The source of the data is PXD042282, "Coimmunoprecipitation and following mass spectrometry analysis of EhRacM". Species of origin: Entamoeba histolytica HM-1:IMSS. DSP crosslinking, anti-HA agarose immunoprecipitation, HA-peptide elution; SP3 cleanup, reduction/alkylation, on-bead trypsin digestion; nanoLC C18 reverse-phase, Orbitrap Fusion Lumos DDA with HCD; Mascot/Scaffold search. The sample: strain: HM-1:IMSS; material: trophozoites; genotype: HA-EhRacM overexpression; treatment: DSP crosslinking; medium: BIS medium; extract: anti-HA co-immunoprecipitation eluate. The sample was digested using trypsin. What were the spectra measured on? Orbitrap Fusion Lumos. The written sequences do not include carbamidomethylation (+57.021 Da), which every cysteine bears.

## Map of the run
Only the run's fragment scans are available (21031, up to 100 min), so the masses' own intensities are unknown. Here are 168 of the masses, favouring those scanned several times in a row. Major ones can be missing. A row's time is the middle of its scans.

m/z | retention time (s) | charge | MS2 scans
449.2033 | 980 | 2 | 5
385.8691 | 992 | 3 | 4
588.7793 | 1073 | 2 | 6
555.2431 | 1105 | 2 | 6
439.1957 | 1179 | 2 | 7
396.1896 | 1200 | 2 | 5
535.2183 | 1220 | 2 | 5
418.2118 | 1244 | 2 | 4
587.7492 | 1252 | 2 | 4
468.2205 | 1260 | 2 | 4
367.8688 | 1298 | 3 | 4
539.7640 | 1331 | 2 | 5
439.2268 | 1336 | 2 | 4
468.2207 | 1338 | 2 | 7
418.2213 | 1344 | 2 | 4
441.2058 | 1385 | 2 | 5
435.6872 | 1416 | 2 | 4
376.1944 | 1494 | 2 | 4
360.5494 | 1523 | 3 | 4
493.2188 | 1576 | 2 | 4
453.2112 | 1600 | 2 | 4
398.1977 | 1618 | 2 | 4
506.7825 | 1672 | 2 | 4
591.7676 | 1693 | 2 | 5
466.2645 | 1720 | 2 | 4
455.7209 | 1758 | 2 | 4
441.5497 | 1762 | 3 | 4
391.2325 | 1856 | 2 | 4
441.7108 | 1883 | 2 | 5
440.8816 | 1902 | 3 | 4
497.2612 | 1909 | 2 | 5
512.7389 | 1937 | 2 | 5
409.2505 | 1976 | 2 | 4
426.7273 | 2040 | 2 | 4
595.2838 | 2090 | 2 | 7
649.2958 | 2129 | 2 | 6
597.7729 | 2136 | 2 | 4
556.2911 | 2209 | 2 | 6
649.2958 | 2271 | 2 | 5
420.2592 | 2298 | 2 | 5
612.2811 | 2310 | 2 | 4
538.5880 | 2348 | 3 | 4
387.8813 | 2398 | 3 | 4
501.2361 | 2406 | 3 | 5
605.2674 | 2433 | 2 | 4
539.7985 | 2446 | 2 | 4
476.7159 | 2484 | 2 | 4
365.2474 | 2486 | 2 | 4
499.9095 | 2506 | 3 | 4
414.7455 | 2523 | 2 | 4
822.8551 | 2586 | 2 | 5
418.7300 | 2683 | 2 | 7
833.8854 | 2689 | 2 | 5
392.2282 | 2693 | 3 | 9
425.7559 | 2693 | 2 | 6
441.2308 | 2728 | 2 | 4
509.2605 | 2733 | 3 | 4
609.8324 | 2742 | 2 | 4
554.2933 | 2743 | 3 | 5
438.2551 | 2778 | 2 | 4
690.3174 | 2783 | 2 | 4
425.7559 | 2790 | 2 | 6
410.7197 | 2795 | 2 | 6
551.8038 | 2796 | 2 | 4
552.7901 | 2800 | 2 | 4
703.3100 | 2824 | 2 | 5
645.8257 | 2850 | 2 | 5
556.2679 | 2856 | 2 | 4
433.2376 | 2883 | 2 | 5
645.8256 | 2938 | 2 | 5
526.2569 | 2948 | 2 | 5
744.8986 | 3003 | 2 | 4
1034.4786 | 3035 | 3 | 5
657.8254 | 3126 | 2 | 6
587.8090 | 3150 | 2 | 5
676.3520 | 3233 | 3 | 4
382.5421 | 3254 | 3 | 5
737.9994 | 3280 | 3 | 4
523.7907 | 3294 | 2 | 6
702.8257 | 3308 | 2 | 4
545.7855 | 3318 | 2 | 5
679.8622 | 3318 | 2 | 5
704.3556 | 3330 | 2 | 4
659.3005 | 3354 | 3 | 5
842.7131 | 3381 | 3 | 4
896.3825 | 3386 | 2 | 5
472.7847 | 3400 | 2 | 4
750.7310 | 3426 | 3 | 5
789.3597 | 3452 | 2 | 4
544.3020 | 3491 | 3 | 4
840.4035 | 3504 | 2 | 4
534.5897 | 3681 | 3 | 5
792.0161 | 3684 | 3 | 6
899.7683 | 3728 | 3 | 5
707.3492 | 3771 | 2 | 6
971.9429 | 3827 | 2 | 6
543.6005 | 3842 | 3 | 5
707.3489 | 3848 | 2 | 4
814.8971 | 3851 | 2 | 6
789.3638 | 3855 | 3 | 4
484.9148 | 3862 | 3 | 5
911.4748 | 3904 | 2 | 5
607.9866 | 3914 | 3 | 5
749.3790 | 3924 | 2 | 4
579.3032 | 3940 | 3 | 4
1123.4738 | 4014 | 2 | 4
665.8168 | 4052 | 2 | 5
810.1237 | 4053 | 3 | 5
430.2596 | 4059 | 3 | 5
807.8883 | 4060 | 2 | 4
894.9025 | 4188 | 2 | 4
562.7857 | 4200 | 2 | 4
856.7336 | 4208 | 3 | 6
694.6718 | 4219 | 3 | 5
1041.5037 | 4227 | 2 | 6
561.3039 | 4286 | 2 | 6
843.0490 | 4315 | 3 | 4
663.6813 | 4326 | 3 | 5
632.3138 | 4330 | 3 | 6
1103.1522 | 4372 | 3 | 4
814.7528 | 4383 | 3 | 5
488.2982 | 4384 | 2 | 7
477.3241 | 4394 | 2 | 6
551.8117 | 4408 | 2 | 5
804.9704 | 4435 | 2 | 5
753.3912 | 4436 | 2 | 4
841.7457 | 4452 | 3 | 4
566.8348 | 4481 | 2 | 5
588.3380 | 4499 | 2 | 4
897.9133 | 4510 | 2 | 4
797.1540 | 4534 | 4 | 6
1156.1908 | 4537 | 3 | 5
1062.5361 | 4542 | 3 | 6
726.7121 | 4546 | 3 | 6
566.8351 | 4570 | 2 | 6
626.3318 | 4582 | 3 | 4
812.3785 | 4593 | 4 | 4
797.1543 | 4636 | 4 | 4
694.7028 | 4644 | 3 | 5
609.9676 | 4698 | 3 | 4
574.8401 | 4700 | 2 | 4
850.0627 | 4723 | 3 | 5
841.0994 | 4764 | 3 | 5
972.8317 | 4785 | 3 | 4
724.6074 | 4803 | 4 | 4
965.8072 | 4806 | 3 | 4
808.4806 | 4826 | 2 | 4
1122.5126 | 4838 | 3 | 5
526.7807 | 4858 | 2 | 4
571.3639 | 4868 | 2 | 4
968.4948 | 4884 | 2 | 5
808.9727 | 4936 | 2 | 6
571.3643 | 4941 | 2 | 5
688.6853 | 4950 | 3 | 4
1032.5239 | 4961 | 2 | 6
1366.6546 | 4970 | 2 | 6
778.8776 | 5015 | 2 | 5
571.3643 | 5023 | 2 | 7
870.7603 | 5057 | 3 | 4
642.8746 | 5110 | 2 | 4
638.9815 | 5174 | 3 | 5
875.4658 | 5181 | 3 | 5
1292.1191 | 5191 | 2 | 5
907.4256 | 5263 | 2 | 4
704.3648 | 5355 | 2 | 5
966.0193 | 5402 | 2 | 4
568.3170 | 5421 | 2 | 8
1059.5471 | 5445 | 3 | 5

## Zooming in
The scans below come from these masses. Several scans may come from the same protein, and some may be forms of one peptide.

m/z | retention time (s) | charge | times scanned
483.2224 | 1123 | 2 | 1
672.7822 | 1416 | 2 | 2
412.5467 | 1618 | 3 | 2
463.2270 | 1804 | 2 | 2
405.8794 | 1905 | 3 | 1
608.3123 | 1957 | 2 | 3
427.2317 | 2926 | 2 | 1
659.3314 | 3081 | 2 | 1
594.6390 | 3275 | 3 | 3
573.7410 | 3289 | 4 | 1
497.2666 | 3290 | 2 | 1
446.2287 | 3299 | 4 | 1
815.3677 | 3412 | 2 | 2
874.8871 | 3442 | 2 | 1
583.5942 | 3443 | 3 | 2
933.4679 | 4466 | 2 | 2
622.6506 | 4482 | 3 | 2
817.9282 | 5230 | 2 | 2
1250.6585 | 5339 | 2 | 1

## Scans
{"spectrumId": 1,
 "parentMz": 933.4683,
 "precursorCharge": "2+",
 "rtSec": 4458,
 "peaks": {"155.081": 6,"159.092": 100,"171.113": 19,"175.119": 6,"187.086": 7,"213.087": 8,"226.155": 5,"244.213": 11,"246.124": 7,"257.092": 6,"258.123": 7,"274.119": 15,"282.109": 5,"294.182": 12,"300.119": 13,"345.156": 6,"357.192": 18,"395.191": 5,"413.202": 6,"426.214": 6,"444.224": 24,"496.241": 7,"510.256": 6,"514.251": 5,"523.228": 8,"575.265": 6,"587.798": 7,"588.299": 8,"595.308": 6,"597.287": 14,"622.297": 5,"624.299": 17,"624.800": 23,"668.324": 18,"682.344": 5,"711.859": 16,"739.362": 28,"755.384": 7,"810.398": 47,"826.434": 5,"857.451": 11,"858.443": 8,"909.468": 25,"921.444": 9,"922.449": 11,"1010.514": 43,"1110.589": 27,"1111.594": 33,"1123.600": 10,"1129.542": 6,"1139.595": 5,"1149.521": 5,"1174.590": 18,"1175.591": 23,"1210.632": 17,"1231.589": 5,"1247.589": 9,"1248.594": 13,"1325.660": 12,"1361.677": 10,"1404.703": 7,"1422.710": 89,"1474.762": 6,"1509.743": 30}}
Identified fragments:
| m/z | ion |
|---|---|
| 159.092 | immonium W |
| 171.113 | b2+ |
| 213.087 | internal-PD |
| 246.124 | internal-WS-CO |
| 258.123 | internal-AW |
| 274.119 | internal-WS |
| 282.109 | internal-SPD-H2O |
| 294.182 | y2+ |
| 300.119 | internal-SPD |
| 345.156 | internal-AWS |
| 357.192 | b3+ |
| 413.202 | internal-PDSL |
| 426.214 | b4-H2O+ |
| 444.224 | b4+ |
| 510.256 | y4+ |
| 514.251 | internal-PDSLT |
| 597.287 | y5+ |
| 668.324 | y6+ |
| 711.859 | y14++ |
| 739.362 | y7+ |
| 810.398 | y8+ |
| 909.468 | y9+ |
| 1010.514 | y10+ |
| 1123.600 | y11+ |
| 1210.632 | y12+ |
| 1325.660 | y13+ |
| 1404.703 | y14-H2O+ |
| 1422.710 | y14+ |
| 1509.743 | y15+ |
Possible peptides:
1. VAWSPDSLTVAAASTDFK [confident]
From: Actin-related protein 2/3 complex subunit (EHI_045000, C4LTB5)

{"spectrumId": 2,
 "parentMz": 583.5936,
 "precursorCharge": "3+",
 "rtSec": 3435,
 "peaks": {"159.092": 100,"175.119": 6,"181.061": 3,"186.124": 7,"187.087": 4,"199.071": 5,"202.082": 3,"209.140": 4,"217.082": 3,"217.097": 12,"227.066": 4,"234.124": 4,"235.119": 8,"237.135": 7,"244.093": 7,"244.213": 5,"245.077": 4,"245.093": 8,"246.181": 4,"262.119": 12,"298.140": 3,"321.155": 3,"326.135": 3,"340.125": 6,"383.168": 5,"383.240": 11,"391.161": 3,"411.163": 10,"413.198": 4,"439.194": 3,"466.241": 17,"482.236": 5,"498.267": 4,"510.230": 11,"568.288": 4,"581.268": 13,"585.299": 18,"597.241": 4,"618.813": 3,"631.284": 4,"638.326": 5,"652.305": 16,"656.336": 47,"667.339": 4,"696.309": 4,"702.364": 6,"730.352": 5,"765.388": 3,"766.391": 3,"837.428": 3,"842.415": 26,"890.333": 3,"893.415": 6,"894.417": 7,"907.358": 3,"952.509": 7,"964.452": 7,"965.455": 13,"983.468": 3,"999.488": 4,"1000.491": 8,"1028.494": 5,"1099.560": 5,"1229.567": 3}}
Identified fragments:
| m/z | ion |
|---|---|
| 159.092 | immonium W |
| 199.071 | internal-ES-H2O |
| 202.082 | internal-SN |
| 209.140 | internal-HV-CO |
| 217.082 | internal-ES |
| 234.124 | a2+ |
| 237.135 | internal-HV |
| 244.093 | internal-NE |
| 245.093 | b2-NH3+ |
| 246.181 | y2+ |
| 262.119 | b2+ |
| 340.125 | internal-SDH |
| 383.240 | y3+ |
| 391.161 | b3+ |
| 411.163 | internal-ASDH |
| 413.198 | y7-NH3++ |
| 439.194 | internal-SDHV |
| 498.267 | y4+ |
| 585.299 | y5+ |
| 638.326 | y6-H2O+ |
| 656.336 | y6+ |
| 842.415 | y7+ |
| 890.333 | b7-NH3+ |
| 907.358 | b7+ |
| 1028.494 | y8+ |
| 1229.567 | y10+ |
Possible peptides:
1. FNEESNWWASDHVK [confident]
From: Actin-related protein 2/3 complex subunit (EHI_045000, C4LTB5)
Probably co-isolated: EDVAPHVYAIADGAYR (3+, m/z 582.95): y1+ 175.119, b2+ 245.077, y4+ 466.241, y5+ 581.268, y6+ 652.305, y7+ 765.388, y9+ 999.488

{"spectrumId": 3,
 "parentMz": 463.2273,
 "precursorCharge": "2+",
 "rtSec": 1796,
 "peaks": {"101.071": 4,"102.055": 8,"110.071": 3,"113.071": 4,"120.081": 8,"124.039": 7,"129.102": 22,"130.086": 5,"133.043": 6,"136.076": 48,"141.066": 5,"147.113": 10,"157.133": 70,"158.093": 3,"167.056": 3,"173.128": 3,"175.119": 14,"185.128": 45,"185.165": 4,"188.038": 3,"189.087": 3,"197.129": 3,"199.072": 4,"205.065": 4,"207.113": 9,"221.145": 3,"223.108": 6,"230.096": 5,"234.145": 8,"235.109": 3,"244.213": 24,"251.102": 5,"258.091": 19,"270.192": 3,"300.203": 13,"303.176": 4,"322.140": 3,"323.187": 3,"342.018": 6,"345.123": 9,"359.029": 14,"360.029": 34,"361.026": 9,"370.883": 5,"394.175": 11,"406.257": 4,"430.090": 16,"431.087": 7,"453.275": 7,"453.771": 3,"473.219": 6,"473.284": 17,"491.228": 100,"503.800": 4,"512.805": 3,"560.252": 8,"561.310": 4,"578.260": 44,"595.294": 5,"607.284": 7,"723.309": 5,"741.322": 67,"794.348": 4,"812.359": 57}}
Identified fragments:
| m/z | ion |
|---|---|
| 129.102 | y1-H2O+ |
| 130.086 | y1-NH3+ |
| 133.043 | immonium C(cam) |
| 136.076 | immonium Y |
| 147.113 | y1+ |
| 157.133 | a2+ |
| 185.128 | b2+ |
| 207.113 | internal-AY-CO |
| 223.108 | internal-YS-CO |
| 230.096 | internal-PC-CO |
| 234.145 | y2+ |
| 235.109 | internal-AY |
| 251.102 | internal-YS |
| 258.091 | internal-PC |
| 322.140 | internal-AYS |
| 345.123 | internal-SPC |
| 394.175 | y3+ |
| 473.219 | y4-H2O+ |
| 491.228 | y4+ |
| 560.252 | y5-H2O+ |
| 578.260 | y5+ |
| 723.309 | y6-H2O+ |
| 741.322 | y6+ |
| 794.348 | y7-H2O+ |
| 812.359 | y7+ |
Possible peptides:
1. IAYSPCSK [confident]
From: Actin-related protein 2/3 complex subunit (EHI_045000, C4LTB5)

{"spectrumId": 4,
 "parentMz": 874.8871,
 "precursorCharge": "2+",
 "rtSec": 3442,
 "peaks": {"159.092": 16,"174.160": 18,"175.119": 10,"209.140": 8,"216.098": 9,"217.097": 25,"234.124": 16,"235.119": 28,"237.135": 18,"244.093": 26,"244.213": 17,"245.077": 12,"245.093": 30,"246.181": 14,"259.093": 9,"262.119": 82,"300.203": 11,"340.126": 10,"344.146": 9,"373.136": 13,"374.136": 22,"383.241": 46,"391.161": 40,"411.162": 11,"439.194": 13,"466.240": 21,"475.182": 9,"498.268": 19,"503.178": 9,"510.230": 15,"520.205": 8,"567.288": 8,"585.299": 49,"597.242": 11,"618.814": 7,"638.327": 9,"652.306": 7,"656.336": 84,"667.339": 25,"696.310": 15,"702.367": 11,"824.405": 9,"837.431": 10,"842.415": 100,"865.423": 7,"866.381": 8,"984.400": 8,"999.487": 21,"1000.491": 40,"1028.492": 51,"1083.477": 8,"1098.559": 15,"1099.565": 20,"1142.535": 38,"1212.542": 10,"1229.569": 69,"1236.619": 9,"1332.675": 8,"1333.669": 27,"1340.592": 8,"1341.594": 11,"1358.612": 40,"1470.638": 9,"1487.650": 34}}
Same neutral mass as scan 2, at another charge and at about the same time. Shared peaks include scan 2's y2+, y3+, y4+, y5+, y6+, y7+, y8+ and y10+.
Identified fragments:
| m/z | ion |
|---|---|
| 159.092 | immonium W |
| 209.140 | internal-HV-CO |
| 216.098 | internal-NE-CO |
| 234.124 | a2+ |
| 237.135 | internal-HV |
| 244.093 | internal-NE |
| 245.093 | b2-NH3+ |
| 246.181 | y2+ |
| 259.093 | internal-EE |
| 262.119 | b2+ |
| 340.126 | internal-SDH |
| 373.136 | internal-NEE |
| 374.136 | b3-NH3+ |
| 383.241 | y3+ |
| 391.161 | b3+ |
| 411.162 | internal-ASDH |
| 439.194 | internal-SDHV |
| 498.268 | y4+ |
| 503.178 | b4-NH3+ |
| 520.205 | b4+ |
| 567.288 | y5-H2O+ |
| 585.299 | y5+ |
| 638.327 | y6-H2O+ |
| 656.336 | y6+ |
| 824.405 | y7-H2O+ |
| 842.415 | y7+ |
| 866.381 | precursor-NH3++ |
| 1028.492 | y8+ |
| 1142.535 | y9+ |
| 1212.542 | y10-NH3+ |
| 1229.569 | y10+ |
| 1340.592 | y11-H2O+ |
| 1341.594 | y11-NH3+ |
| 1358.612 | y11+ |
| 1470.638 | y12-NH3+ |
| 1487.650 | y12+ |
Possible peptides:
1. FNEESNWWASDHVK [confident]
From: Actin-related protein 2/3 complex subunit (EHI_045000, C4LTB5)

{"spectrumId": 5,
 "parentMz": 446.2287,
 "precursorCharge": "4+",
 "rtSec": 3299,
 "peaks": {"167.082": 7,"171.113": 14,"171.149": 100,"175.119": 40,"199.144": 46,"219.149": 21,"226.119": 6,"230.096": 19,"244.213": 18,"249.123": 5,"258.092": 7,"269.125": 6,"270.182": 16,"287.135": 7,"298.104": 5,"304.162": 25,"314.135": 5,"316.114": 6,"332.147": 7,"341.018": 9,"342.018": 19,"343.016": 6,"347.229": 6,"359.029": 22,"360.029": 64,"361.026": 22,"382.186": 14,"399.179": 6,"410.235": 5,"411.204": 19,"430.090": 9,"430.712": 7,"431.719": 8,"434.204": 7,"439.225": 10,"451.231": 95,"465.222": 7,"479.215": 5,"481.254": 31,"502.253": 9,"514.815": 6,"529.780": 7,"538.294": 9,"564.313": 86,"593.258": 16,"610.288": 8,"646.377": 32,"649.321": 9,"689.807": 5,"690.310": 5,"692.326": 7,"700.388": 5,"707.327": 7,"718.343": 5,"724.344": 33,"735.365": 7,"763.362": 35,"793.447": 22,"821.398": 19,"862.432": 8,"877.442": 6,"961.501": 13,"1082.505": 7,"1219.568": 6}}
Identified fragments:
| m/z | ion |
|---|---|
| 171.113 | internal-VA |
| 171.149 | a2+ |
| 175.119 | y1+ |
| 199.144 | b2+ |
| 226.119 | y3++ |
| 230.096 | internal-PC-CO |
| 258.092 | internal-PC |
| 270.182 | b3+ |
| 287.135 | y2-NH3+ |
| 304.162 | y2+ |
| 332.147 | internal-GHH |
| 399.179 | internal-HFN |
| 411.204 | y6++ |
| 434.204 | y3-NH3+ |
| 451.231 | y3+ |
| 479.215 | internal-GHHF |
| 481.254 | b9++ |
| 529.780 | b10++ |
| 564.313 | y4+ |
| 610.288 | y9++ |
| 700.388 | b7+ |
| 707.327 | y11++ |
| 724.344 | y5+ |
| 821.398 | y6+ |
| 961.501 | b9+ |
| 1082.505 | y8+ |
| 1219.568 | y9+ |
Possible peptides:
1. VVAVGHHFNPCLFER [confident]
From: Actin-related protein 2/3 complex subunit (EHI_045000, C4LTB5)

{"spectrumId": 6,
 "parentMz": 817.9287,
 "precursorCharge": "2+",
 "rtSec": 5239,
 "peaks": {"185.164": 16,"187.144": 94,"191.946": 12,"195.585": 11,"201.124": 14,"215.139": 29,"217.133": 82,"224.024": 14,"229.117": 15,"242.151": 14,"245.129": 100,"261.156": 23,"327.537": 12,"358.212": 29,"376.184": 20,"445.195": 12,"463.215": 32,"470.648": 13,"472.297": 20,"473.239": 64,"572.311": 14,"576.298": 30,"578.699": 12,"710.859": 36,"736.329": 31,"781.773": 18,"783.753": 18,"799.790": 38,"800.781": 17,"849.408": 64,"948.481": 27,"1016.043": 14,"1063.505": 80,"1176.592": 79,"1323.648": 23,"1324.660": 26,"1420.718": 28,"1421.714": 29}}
Identified fragments:
| m/z | ion |
|---|---|
| 187.144 | a2+ |
| 201.124 | internal-IS |
| 215.139 | b2+ |
| 217.133 | internal-PF-CO |
| 229.117 | internal-LD |
| 245.129 | internal-PF |
| 261.156 | y2+ |
| 358.212 | internal-LPF |
| 376.184 | y3+ |
| 463.215 | y4+ |
| 473.239 | internal-PFLD |
| 572.311 | internal-PFLDV |
| 576.298 | y5+ |
| 710.859 | y12++ |
| 736.329 | y6+ |
| 849.408 | y7+ |
| 948.481 | y8+ |
| 1063.505 | y9+ |
| 1176.592 | y10+ |
| 1323.648 | y11+ |
| 1324.660 | y11+ isotope |
| 1420.718 | y12+ |
| 1421.714 | y12+ isotope |
Possible peptides:
1. TLPFLDVLCISDNK [confident]
From: Actin-related protein 2/3 complex subunit (EHI_045000, C4LTB5)

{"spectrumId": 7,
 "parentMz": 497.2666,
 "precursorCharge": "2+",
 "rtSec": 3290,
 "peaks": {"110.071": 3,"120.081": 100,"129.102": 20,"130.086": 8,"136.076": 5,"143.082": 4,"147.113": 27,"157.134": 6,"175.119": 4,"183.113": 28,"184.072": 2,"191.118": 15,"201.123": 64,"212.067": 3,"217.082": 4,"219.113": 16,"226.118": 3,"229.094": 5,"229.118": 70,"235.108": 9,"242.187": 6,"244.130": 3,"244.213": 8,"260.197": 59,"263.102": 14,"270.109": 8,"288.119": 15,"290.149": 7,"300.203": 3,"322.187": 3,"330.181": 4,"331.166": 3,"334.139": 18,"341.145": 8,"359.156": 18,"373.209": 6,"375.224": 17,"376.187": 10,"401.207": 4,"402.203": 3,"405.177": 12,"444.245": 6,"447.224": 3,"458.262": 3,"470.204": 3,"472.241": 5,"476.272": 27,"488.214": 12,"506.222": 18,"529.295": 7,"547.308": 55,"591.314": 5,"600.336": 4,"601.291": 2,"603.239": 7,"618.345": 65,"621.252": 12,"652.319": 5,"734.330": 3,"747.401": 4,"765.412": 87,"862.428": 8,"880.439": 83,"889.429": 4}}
Identified fragments:
| m/z | ion |
|---|---|
| 120.081 | immonium F |
| 129.102 | y1-H2O+ |
| 130.086 | y1-NH3+ |
| 143.082 | internal-AA |
| 147.113 | y1+ |
| 191.118 | internal-FA-CO |
| 201.123 | a2+ |
| 217.082 | internal-TD |
| 219.113 | internal-FA |
| 226.118 | internal-AAT-H2O |
| 229.118 | b2+ |
| 235.108 | internal-DF-CO |
| 242.187 | y2-H2O+ |
| 244.130 | internal-AAT |
| 260.197 | y2+ |
| 263.102 | internal-DF |
| 270.109 | internal-ATD-H2O |
| 288.119 | internal-ATD |
| 290.149 | internal-FAA |
| 334.139 | internal-DFA |
| 359.156 | internal-AATD |
| 375.224 | y3+ |
| 376.187 | b3+ |
| 405.177 | internal-DFAA |
| 447.224 | b4+ |
| 458.262 | y4-H2O+ |
| 476.272 | y4+ |
| 529.295 | y5-H2O+ |
| 547.308 | y5+ |
| 600.336 | y6-H2O+ |
| 618.345 | y6+ |
| 734.330 | b7+ |
| 747.401 | y7-H2O+ |
| 765.412 | y7+ |
| 862.428 | y8-H2O+ |
| 880.439 | y8+ |
Possible peptides:
1. IDFAATDIK [confident]
From: Actin-related protein 2/3 complex subunit (EHI_045000, C4LTB5)

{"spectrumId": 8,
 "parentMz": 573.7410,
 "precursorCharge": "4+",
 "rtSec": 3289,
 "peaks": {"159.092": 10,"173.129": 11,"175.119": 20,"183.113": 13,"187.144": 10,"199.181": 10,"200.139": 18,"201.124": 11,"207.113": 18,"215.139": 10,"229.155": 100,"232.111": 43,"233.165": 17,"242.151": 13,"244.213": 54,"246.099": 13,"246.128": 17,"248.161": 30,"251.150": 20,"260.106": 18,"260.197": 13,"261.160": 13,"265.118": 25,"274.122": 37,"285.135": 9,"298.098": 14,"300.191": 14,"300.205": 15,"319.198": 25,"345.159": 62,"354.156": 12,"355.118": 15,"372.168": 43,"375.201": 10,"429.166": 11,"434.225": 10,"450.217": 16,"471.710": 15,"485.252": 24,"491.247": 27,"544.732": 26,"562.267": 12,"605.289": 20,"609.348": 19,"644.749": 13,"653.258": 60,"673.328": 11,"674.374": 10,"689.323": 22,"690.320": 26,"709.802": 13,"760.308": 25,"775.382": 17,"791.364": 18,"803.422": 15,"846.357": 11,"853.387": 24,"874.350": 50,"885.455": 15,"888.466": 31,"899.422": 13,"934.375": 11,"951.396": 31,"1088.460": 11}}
Identified fragments:
| m/z | ion |
|---|---|
| 159.092 | immonium W |
| 207.113 | a2+ |
| 246.128 | y5++ |
| 248.161 | y2+ |
| 319.198 | y3+ |
| 354.156 | b3-H2O+ |
| 355.118 | internal-GCH |
| 372.168 | b3+ |
| 429.166 | b7-NH3++ |
| 434.225 | y4+ |
| 485.252 | b4+ |
| 491.247 | y5+ |
| 544.732 | y9++ |
| 605.289 | y6+ |
| 644.749 | y11-NH3++ |
| 653.258 | y11++ |
| 709.802 | y12++ |
| 760.308 | b6+ |
| 791.364 | y7+ |
| 846.357 | a7+ |
| 874.350 | b7+ |
| 934.375 | y8-NH3+ |
| 951.396 | y8+ |
| 1088.460 | y9+ |
Possible peptides:
1. SFHLCDNIGCHCWNGDATK [confident]
From: Actin-related protein 2/3 complex subunit (EHI_045000, C4LTB5)

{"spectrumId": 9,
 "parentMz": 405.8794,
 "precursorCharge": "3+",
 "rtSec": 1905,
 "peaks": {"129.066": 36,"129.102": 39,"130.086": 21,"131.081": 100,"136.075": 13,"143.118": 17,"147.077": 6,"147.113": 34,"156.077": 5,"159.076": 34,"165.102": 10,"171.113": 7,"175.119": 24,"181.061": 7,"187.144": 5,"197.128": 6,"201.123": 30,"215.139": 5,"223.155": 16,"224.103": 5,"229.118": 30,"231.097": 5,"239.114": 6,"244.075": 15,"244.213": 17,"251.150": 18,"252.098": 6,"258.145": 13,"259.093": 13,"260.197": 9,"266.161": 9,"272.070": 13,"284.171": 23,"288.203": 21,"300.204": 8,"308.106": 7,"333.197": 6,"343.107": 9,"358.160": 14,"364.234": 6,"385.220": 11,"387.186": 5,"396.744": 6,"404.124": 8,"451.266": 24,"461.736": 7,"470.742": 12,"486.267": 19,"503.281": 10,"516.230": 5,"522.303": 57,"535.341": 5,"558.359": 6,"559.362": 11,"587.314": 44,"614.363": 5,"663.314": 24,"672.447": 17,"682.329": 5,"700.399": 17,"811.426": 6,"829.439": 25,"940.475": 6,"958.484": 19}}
Identified fragments:
| m/z | ion |
|---|---|
| 129.102 | y1-H2O+ |
| 130.086 | y1-NH3+ |
| 131.081 | a2+ |
| 147.113 | y1+ |
| 159.076 | b2+ |
| 258.145 | b3+ |
| 266.161 | y2-H2O+ |
| 284.171 | y2+ |
| 358.160 | internal-VEE |
| 385.220 | y3+ |
| 387.186 | b4+ |
| 470.742 | y8-H2O++ |
| 486.267 | y4+ |
| 516.230 | b5+ |
| 587.314 | y5+ |
| 700.399 | y6+ |
| 811.426 | y7-H2O+ |
| 829.439 | y7+ |
| 940.475 | y8-H2O+ |
| 958.484 | y8+ |
Possible peptides:
1. SAVEEITTTHK [confident]
From: Actin-related protein 2/3 complex subunit (EHI_045000, C4LTB5)

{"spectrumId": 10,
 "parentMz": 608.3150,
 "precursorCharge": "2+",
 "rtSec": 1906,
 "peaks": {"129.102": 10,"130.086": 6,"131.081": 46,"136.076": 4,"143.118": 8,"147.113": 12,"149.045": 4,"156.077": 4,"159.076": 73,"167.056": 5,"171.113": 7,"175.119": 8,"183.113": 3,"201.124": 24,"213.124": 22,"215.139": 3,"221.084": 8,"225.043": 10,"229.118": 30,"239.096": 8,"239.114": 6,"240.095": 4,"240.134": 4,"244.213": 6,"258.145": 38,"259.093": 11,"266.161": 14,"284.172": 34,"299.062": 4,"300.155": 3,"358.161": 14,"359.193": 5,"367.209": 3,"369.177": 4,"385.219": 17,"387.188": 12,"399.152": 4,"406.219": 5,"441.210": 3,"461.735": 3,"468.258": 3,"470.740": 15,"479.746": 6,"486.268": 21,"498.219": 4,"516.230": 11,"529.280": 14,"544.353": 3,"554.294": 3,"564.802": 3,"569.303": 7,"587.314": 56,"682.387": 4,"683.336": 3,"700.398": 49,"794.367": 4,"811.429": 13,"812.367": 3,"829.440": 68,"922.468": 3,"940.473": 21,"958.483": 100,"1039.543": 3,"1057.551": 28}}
The same neutral mass as scan 9, at another charge and at about the same time. Shared peaks include scan 9's y1+, y2+, y3+, y4+, y5+, y6+, y7+ and y8+.
Identified fragments:
| m/z | ion |
|---|---|
| 129.102 | y1-H2O+ |
| 130.086 | y1-NH3+ |
| 131.081 | a2+ |
| 143.118 | internal-AV-CO |
| 147.113 | y1+ |
| 159.076 | b2+ |
| 171.113 | internal-AV |
| 201.124 | internal-VE-CO |
| 215.139 | internal-IT |
| 229.118 | internal-VE |
| 239.114 | internal-TH |
| 240.134 | b3-H2O+ |
| 258.145 | b3+ |
| 259.093 | internal-EE |
| 266.161 | y2-H2O+ |
| 284.172 | y2+ |
| 300.155 | internal-AVE |
| 358.161 | internal-VEE |
| 359.193 | a4+ |
| 367.209 | y3-H2O+ |
| 369.177 | b4-H2O+ |
| 385.219 | y3+ |
| 387.188 | b4+ |
| 406.219 | y7-H2O++ |
| 441.210 | internal-TTTH |
| 468.258 | y4-H2O+ |
| 470.740 | y8-H2O++ |
| 479.746 | y8++ |
| 486.268 | y4+ |
| 498.219 | b5-H2O+ |
| 516.230 | b5+ |
| 529.280 | y9++ |
| 564.802 | y10++ |
| 569.303 | y5-H2O+ |
| 587.314 | y5+ |
| 682.387 | y6-H2O+ |
| 700.398 | y6+ |
| 811.429 | y7-H2O+ |
| 829.440 | y7+ |
| 940.473 | y8-H2O+ |
| 958.483 | y8+ |
| 1039.543 | y9-H2O+ |
| 1057.551 | y9+ |
Possible peptides:
1. SAVEEITTTHK [confident]
From: Actin-related protein 2/3 complex subunit (EHI_045000, C4LTB5)

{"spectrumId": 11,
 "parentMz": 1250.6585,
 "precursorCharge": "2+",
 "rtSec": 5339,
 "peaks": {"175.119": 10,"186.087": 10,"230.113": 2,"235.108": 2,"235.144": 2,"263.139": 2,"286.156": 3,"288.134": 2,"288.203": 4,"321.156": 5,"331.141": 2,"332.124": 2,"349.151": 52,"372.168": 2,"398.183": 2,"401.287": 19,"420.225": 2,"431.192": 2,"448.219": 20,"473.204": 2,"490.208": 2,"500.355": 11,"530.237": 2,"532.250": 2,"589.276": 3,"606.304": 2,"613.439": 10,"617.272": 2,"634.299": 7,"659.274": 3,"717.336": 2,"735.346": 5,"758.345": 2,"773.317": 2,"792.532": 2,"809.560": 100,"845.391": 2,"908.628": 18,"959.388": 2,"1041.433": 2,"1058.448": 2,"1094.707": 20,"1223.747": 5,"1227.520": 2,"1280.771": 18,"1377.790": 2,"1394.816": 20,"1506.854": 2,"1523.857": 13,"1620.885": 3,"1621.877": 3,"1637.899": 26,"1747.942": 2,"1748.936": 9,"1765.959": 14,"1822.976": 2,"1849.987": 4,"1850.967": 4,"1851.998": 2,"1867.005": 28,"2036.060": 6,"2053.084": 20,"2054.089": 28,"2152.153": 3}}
Identified fragments:
| m/z | ion |
|---|---|
| 175.119 | y1+ |
| 186.087 | b2+ |
| 230.113 | internal-TQ |
| 235.108 | internal-AY |
| 235.144 | internal-YV-CO |
| 263.139 | internal-YV |
| 286.156 | internal-VW |
| 288.134 | internal-WT |
| 288.203 | y2+ |
| 321.156 | a3+ |
| 331.141 | b3-H2O+ |
| 332.124 | b3-NH3+ |
| 349.151 | b3+ |
| 401.287 | y3+ |
| 420.225 | a4+ |
| 431.192 | b4-NH3+ |
| 448.219 | b4+ |
| 500.355 | y4+ |
| 530.237 | internal-WTQN |
| 606.304 | a5+ |
| 613.439 | y5+ |
| 617.272 | b5-NH3+ |
| 634.299 | b5+ |
| 717.336 | b6-H2O+ |
| 735.346 | b6+ |
| 792.532 | y7-NH3+ |
| 809.560 | y7+ |
| 845.391 | b7-H2O+ |
| 908.628 | y8+ |
| 1094.707 | y9+ |
| 1223.747 | y10+ |
| 1280.771 | y11+ |
| 1377.790 | y12-NH3+ |
| 1394.816 | y12+ |
| 1523.857 | y13+ |
| 1620.885 | y14-NH3+ |
| 1621.877 | y14-NH3+ isotope |
| 1637.899 | y14+ |
| 1747.942 | y15-H2O+ |
| 1748.936 | y15-NH3+ |
| 1765.959 | y15+ |
| 1849.987 | y16-NH3+ |
| 1867.005 | y16+ |
| 2036.060 | y17-NH3+ |
| 2053.084 | y17+ |
| 2054.089 | y17+ isotope |
| 2152.153 | y18+ |
Possible peptides:
1. NAYVWTQNENGEWVPVLVLLR [confident]
From: Actin-related protein 2/3 complex subunit (EHI_045000, C4LTB5)

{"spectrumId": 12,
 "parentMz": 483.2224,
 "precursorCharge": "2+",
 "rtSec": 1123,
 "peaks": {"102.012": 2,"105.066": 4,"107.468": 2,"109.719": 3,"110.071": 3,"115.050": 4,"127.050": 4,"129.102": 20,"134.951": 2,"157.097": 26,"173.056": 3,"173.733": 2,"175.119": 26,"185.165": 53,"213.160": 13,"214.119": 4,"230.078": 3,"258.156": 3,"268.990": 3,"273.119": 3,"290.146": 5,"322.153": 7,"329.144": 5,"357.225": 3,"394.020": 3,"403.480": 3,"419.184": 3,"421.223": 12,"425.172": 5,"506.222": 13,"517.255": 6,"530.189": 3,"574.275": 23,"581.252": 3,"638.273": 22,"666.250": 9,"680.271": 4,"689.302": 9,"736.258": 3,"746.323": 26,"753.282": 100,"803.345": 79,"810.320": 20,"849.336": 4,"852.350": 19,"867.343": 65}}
Identified fragments:
| m/z | ion |
|---|---|
| 175.119 | y1+ |
| 185.165 | a2+ |
| 213.160 | b2+ |
| 273.119 | y2-NH3+ |
| 290.146 | y2+ |
| 419.184 | y3+ |
| 506.222 | y4+ |
| 666.250 | y5+ |
| 736.258 | y6-NH3+ |
| 753.282 | y6+ |
| 852.350 | y7+ |
Possible peptides:
1. IVSCSEDR [confident]
From: Actin-related protein 2/3 complex subunit (EHI_045000, C4LTB5)
Probably co-isolated: VGGDGCVM[Oxidation]R (2+, m/z 483.71): b2+ 157.097, b3+ 214.119, y2+ 322.153, b4+ 329.144, y3+ 421.223, y4+ 581.252, y5+ 638.273, y7+ 810.320, y8+ 867.343

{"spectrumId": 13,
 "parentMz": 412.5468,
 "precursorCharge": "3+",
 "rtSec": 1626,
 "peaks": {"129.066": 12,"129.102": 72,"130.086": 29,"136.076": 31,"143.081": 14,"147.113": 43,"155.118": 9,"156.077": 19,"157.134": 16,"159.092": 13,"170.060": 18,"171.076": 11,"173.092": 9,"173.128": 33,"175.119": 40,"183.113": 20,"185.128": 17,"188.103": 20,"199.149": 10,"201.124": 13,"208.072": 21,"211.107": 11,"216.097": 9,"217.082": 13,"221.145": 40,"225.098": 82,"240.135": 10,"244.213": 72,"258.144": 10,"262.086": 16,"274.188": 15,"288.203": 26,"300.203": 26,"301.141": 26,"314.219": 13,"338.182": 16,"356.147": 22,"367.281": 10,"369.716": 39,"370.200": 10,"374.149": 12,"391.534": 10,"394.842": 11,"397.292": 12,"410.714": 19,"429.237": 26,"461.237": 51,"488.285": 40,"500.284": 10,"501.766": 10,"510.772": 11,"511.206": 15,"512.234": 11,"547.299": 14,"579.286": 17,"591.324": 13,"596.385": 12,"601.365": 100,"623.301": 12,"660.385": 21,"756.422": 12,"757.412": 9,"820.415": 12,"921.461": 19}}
Identified fragments:
| m/z | ion |
|---|---|
| 129.102 | y1-H2O+ |
| 130.086 | y1-NH3+ |
| 147.113 | y1+ |
| 188.103 | a2+ |
| 216.097 | b2+ |
| 410.714 | y6++ |
| 429.237 | y7-CH4SO++ |
| 461.237 | y7++ |
| 501.766 | y8-H2O++ |
| 510.772 | y8++ |
| 547.299 | y4+ |
| 596.385 | y5-CH4SO+ |
| 660.385 | y5+ |
| 756.422 | y6-CH4SO+ |
| 820.415 | y6+ |
| 921.461 | y7+ |
Possible peptides:
1. NTVTCIRPM[Oxidation]K [confident]
From: Actin-related protein 2/3 complex subunit (EHI_045000, C4LTB5)

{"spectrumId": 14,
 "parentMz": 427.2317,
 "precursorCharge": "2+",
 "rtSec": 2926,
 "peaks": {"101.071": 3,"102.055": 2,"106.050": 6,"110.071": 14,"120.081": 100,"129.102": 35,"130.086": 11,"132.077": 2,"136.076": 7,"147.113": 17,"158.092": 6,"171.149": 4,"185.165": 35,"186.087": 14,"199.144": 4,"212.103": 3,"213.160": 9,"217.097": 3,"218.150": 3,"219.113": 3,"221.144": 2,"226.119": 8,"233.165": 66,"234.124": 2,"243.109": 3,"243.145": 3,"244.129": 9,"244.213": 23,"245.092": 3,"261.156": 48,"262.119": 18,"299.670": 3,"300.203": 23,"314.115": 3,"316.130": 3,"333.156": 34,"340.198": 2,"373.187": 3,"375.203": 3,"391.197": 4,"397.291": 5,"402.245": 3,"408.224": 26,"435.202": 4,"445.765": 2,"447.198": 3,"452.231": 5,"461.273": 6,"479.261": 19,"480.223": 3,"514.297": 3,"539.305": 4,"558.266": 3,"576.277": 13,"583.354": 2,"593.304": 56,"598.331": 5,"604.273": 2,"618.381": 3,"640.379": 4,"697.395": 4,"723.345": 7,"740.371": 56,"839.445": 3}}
Identified fragments:
| m/z | ion |
|---|---|
| 120.081 | immonium F |
| 129.102 | y1-H2O+ |
| 130.086 | y1-NH3+ |
| 147.113 | y1+ |
| 158.092 | internal-NA-CO |
| 186.087 | internal-NA |
| 219.113 | internal-AF |
| 233.165 | a2+ |
| 234.124 | internal-FN-CO |
| 243.145 | b2-H2O+ |
| 244.129 | y2-NH3+ |
| 261.156 | b2+ |
| 262.119 | internal-FN |
| 333.156 | internal-FNA |
| 375.203 | b3+ |
| 391.197 | y3-NH3+ |
| 408.224 | y3+ |
| 447.198 | internal-NAFN |
| 479.261 | y4+ |
| 480.223 | internal-FNAF |
| 576.277 | b5-NH3+ |
| 593.304 | b5+ |
| 723.345 | y6-NH3+ |
| 740.371 | y6+ |
Possible peptides:
1. IFNAFNK [confident]
From: Actin-related protein 2/3 complex subunit (EHI_045000, C4LTB5)

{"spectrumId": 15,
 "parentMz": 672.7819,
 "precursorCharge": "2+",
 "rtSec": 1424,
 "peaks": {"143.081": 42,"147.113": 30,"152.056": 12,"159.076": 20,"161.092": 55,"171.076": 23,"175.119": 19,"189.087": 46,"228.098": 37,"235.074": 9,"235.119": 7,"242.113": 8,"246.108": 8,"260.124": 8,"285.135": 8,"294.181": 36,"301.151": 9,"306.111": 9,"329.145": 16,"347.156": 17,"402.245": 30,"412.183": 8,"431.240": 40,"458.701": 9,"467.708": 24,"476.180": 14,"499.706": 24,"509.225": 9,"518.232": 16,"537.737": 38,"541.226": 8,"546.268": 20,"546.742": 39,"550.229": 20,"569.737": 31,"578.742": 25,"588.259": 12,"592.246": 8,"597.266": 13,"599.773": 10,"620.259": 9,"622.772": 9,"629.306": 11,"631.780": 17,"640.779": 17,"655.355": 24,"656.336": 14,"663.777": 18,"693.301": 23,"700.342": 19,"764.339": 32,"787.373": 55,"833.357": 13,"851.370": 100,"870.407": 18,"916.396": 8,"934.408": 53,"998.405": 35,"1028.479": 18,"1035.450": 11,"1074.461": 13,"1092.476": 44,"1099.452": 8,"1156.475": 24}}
Identified fragments:
| m/z | ion |
|---|---|
| 147.113 | y1+ |
| 159.076 | internal-TG |
| 161.092 | a2+ |
| 171.076 | b2-H2O+ |
| 189.087 | b2+ |
| 228.098 | b3-H2O+ |
| 235.074 | internal-M[Oxidation]S |
| 242.113 | internal-TGT-H2O |
| 246.108 | b3+ |
| 260.124 | internal-TGT |
| 285.135 | internal-HF |
| 294.181 | y2+ |
| 306.111 | internal-GTM[Oxidation] |
| 329.145 | b4-H2O+ |
| 347.156 | b4+ |
| 431.240 | y3+ |
| 467.708 | y8-CH4SO++ |
| 476.180 | b5-H2O+ |
| 499.706 | y8++ |
| 518.232 | y9-CH4SO++ |
| 541.226 | y9-H2O++ |
| 546.268 | y4+ |
| 546.742 | y10-CH4SO++ |
| 550.229 | y9++ |
| 569.737 | y10-H2O++ |
| 578.742 | y10++ |
| 588.259 | b7-CH4SO+ |
| 620.259 | y11-H2O++ |
| 629.306 | y5-CH4SO+ |
| 640.779 | precursor-CH4SO++ |
| 663.777 | precursor-H2O++ |
| 693.301 | y5+ |
| 700.342 | y6-CH4SO+ |
| 764.339 | y6+ |
| 787.373 | y7-CH4SO+ |
| 833.357 | y7-H2O+ |
| 851.370 | y7+ |
| 934.408 | y8-CH4SO+ |
| 998.405 | y8+ |
| 1035.450 | y9-CH4SO+ |
| 1092.476 | y10-CH4SO+ |
| 1099.452 | y9+ |
| 1156.475 | y10+ |
Possible peptides:
1. STGTM[Oxidation]SAM[Oxidation]DHFK [confident]
From: Actin-related protein 2/3 complex subunit (EHI_045000, C4LTB5)

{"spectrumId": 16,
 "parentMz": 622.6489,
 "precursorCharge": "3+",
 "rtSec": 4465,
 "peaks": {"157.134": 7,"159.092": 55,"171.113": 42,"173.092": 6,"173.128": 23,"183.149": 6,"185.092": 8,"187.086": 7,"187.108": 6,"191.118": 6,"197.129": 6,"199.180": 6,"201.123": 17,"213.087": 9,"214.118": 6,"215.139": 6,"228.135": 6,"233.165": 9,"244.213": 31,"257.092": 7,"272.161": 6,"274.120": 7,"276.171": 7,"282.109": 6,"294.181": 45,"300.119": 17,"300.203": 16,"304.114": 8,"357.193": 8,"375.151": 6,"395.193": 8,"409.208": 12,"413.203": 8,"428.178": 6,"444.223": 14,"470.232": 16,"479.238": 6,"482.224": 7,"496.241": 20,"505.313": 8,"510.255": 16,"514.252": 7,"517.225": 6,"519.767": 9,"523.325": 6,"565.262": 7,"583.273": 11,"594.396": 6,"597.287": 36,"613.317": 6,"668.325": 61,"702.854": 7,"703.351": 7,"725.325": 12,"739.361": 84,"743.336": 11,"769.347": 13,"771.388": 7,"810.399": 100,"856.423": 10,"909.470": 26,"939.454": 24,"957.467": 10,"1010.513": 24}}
The same neutral mass as scan 1, in a different charge state and at about the same time. Recurring here: scan 1's y2+, y4+, y5+, y6+, y7+, y8+, y9+ and y10+.
Identified fragments:
| m/z | ion |
|---|---|
| 159.092 | immonium W |
| 171.113 | b2+ |
| 173.128 | internal-SL-CO |
| 185.092 | internal-SP |
| 197.129 | internal-LT-H2O |
| 201.123 | internal-SL |
| 213.087 | internal-PD |
| 214.118 | internal-AAA |
| 215.139 | internal-LT |
| 272.161 | internal-TVA |
| 274.120 | internal-WS |
| 276.171 | y2-H2O+ |
| 282.109 | internal-SPD-H2O |
| 294.181 | y2+ |
| 300.119 | internal-SPD |
| 304.114 | internal-STD |
| 357.193 | b3+ |
| 375.151 | internal-ASTD |
| 409.208 | y3+ |
| 413.203 | internal-PDSL |
| 444.223 | b4+ |
| 510.255 | y4+ |
| 514.252 | internal-PDSLT |
| 597.287 | y5+ |
| 613.317 | internal-PDSLTV |
| 668.325 | y6+ |
| 702.854 | y14-H2O++ |
| 703.351 | y14-NH3++ |
| 725.325 | b7-H2O+ |
| 739.361 | y7+ |
| 743.336 | b7+ |
| 810.399 | y8+ |
| 856.423 | b8+ |
| 909.470 | y9+ |
| 939.454 | b9-H2O+ |
| 957.467 | b9+ |
| 1010.513 | y10+ |
Possible peptides:
1. VAWSPDSLTVAAASTDFK [confident]
From: Actin-related protein 2/3 complex subunit (EHI_045000, C4LTB5)

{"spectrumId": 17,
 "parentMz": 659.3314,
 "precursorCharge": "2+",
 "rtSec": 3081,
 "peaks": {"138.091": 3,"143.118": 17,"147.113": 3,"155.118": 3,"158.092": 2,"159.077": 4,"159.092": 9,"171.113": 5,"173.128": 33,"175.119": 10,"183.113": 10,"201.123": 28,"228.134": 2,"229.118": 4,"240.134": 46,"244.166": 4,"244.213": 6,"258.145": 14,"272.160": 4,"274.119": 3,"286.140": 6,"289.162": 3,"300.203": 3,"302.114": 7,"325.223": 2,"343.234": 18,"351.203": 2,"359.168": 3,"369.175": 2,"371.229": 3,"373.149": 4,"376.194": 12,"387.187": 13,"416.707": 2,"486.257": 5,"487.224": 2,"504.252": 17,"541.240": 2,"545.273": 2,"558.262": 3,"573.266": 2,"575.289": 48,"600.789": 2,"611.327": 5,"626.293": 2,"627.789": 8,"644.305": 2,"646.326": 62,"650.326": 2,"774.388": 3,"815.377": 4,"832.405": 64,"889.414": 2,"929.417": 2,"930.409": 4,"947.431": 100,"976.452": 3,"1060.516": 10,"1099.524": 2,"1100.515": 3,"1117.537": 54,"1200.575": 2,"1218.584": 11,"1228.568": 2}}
Identified fragments:
| m/z | ion |
|---|---|
| 143.118 | internal-GI-CO |
| 158.092 | y1-NH3+ |
| 159.077 | internal-TG |
| 159.092 | immonium W |
| 171.113 | internal-GI |
| 173.128 | a2+ |
| 175.119 | y1+ |
| 183.113 | b2-H2O+ |
| 201.123 | b2+ |
| 229.118 | internal-ID |
| 240.134 | b3-H2O+ |
| 258.145 | b3+ |
| 272.160 | internal-TGI |
| 274.119 | internal-DW-CO |
| 286.140 | internal-GID |
| 289.162 | y2+ |
| 302.114 | internal-DW |
| 343.234 | a4+ |
| 359.168 | y3-NH3+ |
| 371.229 | b4+ |
| 373.149 | internal-DWA |
| 376.194 | y3+ |
| 387.187 | internal-TGID |
| 416.707 | y7++ |
| 486.257 | b5+ |
| 487.224 | y4-NH3+ |
| 504.252 | y4+ |
| 558.262 | y5-NH3+ |
| 575.289 | y5+ |
| 600.789 | y11-H2O++ |
| 646.326 | y6+ |
| 650.326 | precursor-H2O++ |
| 815.377 | y7-NH3+ |
| 832.405 | y7+ |
| 929.417 | y8-H2O+ |
| 930.409 | y8-NH3+ |
| 947.431 | y8+ |
| 1060.516 | y9+ |
| 1099.524 | y10-H2O+ |
| 1100.515 | y10-NH3+ |
| 1117.537 | y10+ |
| 1200.575 | y11-H2O+ |
| 1218.584 | y11+ |
Possible peptides:
1. VTGIDWAAQSNR [confident]
From: Actin-related protein 2/3 complex subunit (EHI_045000, C4LTB5)

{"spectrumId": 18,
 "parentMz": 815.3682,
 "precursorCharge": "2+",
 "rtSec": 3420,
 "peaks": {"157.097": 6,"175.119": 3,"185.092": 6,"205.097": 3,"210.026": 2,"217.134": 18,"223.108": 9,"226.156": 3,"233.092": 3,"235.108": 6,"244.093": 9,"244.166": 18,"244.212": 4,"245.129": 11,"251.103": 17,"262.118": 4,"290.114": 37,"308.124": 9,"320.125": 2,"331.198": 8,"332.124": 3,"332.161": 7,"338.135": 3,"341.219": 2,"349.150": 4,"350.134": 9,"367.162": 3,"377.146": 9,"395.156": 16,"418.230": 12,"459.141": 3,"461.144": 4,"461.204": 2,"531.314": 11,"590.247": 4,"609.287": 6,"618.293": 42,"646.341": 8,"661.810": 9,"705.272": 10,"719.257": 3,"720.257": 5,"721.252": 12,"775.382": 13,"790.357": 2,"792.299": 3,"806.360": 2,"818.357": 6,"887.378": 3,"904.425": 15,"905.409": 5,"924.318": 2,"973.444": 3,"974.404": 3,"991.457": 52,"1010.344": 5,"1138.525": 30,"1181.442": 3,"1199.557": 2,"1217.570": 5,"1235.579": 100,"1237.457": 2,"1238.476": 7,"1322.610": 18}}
Identified fragments:
| m/z | ion |
|---|---|
| 157.097 | internal-SP-CO |
| 185.092 | internal-SP |
| 217.134 | internal-PF-CO |
| 223.108 | internal-SY-CO |
| 226.156 | y2-H2O+ |
| 233.092 | internal-SY-H2O |
| 235.108 | internal-FS |
| 244.166 | y2+ |
| 245.129 | internal-PF |
| 251.103 | internal-SY |
| 290.114 | b3-H2O+ |
| 308.124 | b3+ |
| 320.125 | internal-SYS-H2O |
| 331.198 | y3+ |
| 332.161 | internal-SPF |
| 338.135 | internal-SYS |
| 367.162 | a4+ |
| 377.146 | b4-H2O+ |
| 395.156 | b4+ |
| 418.230 | y4+ |
| 461.204 | internal-PFSE |
| 531.314 | y5+ |
| 590.247 | internal-PFSEE |
| 609.287 | y11-H2O++ |
| 618.293 | y11++ |
| 646.341 | y6+ |
| 661.810 | y12++ |
| 705.272 | internal-PFSEED |
| 775.382 | y7+ |
| 806.360 | precursor-H2O++ |
| 904.425 | y8+ |
| 973.444 | y9-H2O+ |
| 991.457 | y9+ |
| 1138.525 | y10+ |
| 1217.570 | y11-H2O+ |
| 1235.579 | y11+ |
| 1322.610 | y12+ |
Possible peptides:
1. GSYSPFSEEDISSPK [confident]
From: Actin-related protein 2/3 complex subunit (EHI_045000, C4LTB5)

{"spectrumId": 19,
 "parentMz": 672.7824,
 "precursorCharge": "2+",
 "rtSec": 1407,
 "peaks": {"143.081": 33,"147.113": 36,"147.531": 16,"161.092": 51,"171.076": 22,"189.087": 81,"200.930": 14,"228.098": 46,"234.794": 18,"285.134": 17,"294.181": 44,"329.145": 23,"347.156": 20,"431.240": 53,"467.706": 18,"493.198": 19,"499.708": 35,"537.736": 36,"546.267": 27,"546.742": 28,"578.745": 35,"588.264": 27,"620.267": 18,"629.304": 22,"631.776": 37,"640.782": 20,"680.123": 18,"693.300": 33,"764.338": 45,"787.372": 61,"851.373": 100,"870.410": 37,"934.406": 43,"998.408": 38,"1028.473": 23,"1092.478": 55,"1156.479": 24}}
Same precursor as scan 15 and at about the same time. Recurring here: scan 15's y4+, y5+, y6+, y7+, y8+, y8++, y10+ and y10++.
Identified fragments:
| m/z | ion |
|---|---|
| 147.113 | y1+ |
| 161.092 | a2+ |
| 171.076 | b2-H2O+ |
| 189.087 | b2+ |
| 228.098 | b3-H2O+ |
| 285.134 | internal-HF |
| 294.181 | y2+ |
| 329.145 | b4-H2O+ |
| 347.156 | b4+ |
| 431.240 | y3+ |
| 467.706 | y8-CH4SO++ |
| 499.708 | y8++ |
| 546.267 | y4+ |
| 546.742 | y10-CH4SO++ |
| 578.745 | y10++ |
| 588.264 | b7-CH4SO+ |
| 620.267 | y11-H2O++ |
| 629.304 | y5-CH4SO+ |
| 640.782 | precursor-CH4SO++ |
| 693.300 | y5+ |
| 764.338 | y6+ |
| 787.372 | y7-CH4SO+ |
| 851.373 | y7+ |
| 934.406 | y8-CH4SO+ |
| 998.408 | y8+ |
| 1092.478 | y10-CH4SO+ |
| 1156.479 | y10+ |
Possible peptides:
1. STGTM[Oxidation]SAM[Oxidation]DHFK [confident]
From: Actin-related protein 2/3 complex subunit (EHI_045000, C4LTB5)

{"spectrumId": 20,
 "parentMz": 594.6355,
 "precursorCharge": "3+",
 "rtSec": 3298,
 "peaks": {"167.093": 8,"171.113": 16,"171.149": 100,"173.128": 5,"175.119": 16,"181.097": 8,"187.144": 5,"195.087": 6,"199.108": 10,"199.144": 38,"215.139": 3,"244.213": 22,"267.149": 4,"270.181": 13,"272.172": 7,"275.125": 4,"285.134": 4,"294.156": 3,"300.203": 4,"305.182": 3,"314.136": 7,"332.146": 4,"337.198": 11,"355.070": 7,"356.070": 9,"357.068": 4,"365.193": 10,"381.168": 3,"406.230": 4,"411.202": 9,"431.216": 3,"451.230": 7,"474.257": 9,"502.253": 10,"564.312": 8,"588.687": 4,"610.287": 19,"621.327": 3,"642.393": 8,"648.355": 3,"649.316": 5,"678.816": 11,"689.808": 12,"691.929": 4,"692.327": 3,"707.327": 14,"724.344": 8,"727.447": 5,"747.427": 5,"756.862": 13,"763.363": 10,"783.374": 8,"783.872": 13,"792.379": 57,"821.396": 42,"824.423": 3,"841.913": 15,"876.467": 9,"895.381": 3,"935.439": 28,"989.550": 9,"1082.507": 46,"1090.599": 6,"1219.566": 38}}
Same neutral mass as scan 5, at another charge and at about the same time. The peaks in common include scan 5's y4+, y5+, y6+, y6++, y8+, y9+, y9++ and y11++.
Identified fragments:
| m/z | ion |
|---|---|
| 167.093 | internal-GH-CO |
| 171.113 | internal-VA |
| 171.149 | a2+ |
| 175.119 | y1+ |
| 195.087 | internal-GH |
| 199.144 | b2+ |
| 270.181 | b3+ |
| 275.125 | internal-HH |
| 285.134 | internal-HF |
| 294.156 | internal-VGH |
| 332.146 | internal-GHH |
| 365.193 | internal-AVGH |
| 411.202 | y6++ |
| 431.216 | internal-VGHH |
| 451.230 | y3+ |
| 564.312 | y4+ |
| 610.287 | y9++ |
| 678.816 | y10++ |
| 707.327 | y11++ |
| 724.344 | y5+ |
| 756.862 | y12++ |
| 783.374 | y13-H2O++ |
| 783.872 | y13-NH3++ |
| 792.379 | y13++ |
| 821.396 | y6+ |
| 841.913 | y14++ |
| 935.439 | y7+ |
| 1082.507 | y8+ |
| 1219.566 | y9+ |
Possible peptides:
1. VVAVGHHFNPCLFER [confident]
From: Actin-related protein 2/3 complex subunit (EHI_045000, C4LTB5)

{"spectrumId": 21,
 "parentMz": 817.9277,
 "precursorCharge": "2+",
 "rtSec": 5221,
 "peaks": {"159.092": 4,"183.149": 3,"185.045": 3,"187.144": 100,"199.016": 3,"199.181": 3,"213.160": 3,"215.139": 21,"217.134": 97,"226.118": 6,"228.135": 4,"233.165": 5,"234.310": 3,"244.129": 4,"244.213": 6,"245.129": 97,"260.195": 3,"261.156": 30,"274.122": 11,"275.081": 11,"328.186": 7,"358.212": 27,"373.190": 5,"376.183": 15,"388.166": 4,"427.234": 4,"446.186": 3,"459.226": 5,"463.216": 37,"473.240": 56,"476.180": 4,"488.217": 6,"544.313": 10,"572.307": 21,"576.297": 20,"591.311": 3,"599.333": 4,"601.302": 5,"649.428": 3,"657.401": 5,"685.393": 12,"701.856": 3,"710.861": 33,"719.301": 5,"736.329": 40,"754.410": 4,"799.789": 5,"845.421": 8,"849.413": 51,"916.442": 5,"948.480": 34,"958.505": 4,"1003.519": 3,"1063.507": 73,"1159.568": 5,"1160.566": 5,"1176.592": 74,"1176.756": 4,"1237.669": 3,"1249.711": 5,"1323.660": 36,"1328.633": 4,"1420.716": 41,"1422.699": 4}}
The same precursor as scan 6 and at about the same time. Shared peaks include that scan's y6+, y7+, y8+, y9+, y10+, y11+, y12+ and y12++.
Identified fragments:
| m/z | ion |
|---|---|
| 187.144 | a2+ |
| 213.160 | internal-VL |
| 215.139 | b2+ |
| 217.134 | internal-PF-CO |
| 244.129 | y2-NH3+ |
| 245.129 | internal-PF |
| 261.156 | y2+ |
| 274.122 | internal-LC |
| 328.186 | internal-LDV |
| 358.212 | internal-LPF |
| 373.190 | internal-VLC |
| 376.183 | y3+ |
| 446.186 | y4-NH3+ |
| 463.216 | y4+ |
| 473.240 | internal-PFLD |
| 476.180 | internal-CISD |
| 488.217 | internal-DVLC |
| 572.307 | internal-PFLDV |
| 576.297 | y5+ |
| 685.393 | internal-PFLDVL |
| 701.856 | y12-H2O++ |
| 710.861 | y12++ |
| 719.301 | y6-NH3+ |
| 736.329 | y6+ |
| 849.413 | y7+ |
| 948.480 | y8+ |
| 1063.507 | y9+ |
| 1159.568 | y10-NH3+ |
| 1160.566 | y10-NH3+ isotope |
| 1176.592 | y10+ |
| 1323.660 | y11+ |
| 1420.716 | y12+ |
Possible peptides:
1. TLPFLDVLCISDNK [confident]
From: Actin-related protein 2/3 complex subunit (EHI_045000, C4LTB5)

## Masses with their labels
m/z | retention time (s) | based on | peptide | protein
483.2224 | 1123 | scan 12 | IVSCSEDR | Actin-related protein 2/3 complex subunit (C4LTB5)
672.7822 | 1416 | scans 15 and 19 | STGTM[Oxidation]SAM[Oxidation]DHFK | Actin-related protein 2/3 complex subunit (C4LTB5)
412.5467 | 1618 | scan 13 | NTVTCIRPM[Oxidation]K | Actin-related protein 2/3 complex subunit (C4LTB5)
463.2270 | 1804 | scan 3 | IAYSPCSK | Actin-related protein 2/3 complex subunit (C4LTB5)
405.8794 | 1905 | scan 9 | SAVEEITTTHK | Actin-related protein 2/3 complex subunit (C4LTB5)
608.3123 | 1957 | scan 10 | SAVEEITTTHK | Actin-related protein 2/3 complex subunit (C4LTB5)
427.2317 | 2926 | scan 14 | IFNAFNK | Actin-related protein 2/3 complex subunit (C4LTB5)
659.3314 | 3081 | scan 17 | VTGIDWAAQSNR | Actin-related protein 2/3 complex subunit (C4LTB5)
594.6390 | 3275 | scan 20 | VVAVGHHFNPCLFER | Actin-related protein 2/3 complex subunit (C4LTB5)
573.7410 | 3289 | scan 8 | SFHLCDNIGCHCWNGDATK | Actin-related protein 2/3 complex subunit (C4LTB5)
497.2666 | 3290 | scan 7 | IDFAATDIK | Actin-related protein 2/3 complex subunit (C4LTB5)
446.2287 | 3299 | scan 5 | VVAVGHHFNPCLFER | Actin-related protein 2/3 complex subunit (C4LTB5)
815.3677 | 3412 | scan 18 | GSYSPFSEEDISSPK | Actin-related protein 2/3 complex subunit (C4LTB5)
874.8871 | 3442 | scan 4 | FNEESNWWASDHVK | Actin-related protein 2/3 complex subunit (C4LTB5)
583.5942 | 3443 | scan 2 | FNEESNWWASDHVK | Actin-related protein 2/3 complex subunit (C4LTB5)
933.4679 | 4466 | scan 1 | VAWSPDSLTVAAASTDFK | Actin-related protein 2/3 complex subunit (C4LTB5)
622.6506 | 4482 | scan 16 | VAWSPDSLTVAAASTDFK | Actin-related protein 2/3 complex subunit (C4LTB5)
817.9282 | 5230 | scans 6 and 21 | TLPFLDVLCISDNK | Actin-related protein 2/3 complex subunit (C4LTB5)
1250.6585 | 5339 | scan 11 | NAYVWTQNENGEWVPVLVLLR | Actin-related protein 2/3 complex subunit (C4LTB5)

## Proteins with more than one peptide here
- Scans 1, 2, 3, 4, 5, 6, 7, 8, 9, 10, 11, 12, 13, 14, 15, 16, 17, 18, 19, 20 and 21: 15 peptides of Actin-related protein 2/3 complex subunit (EHI_045000, C4LTB5). These scans cover residues 6-32, 57-106, 128-141, 150-167, 170-176, 182-196, 252-280, 299-310 and 322-342 of its 366 residues.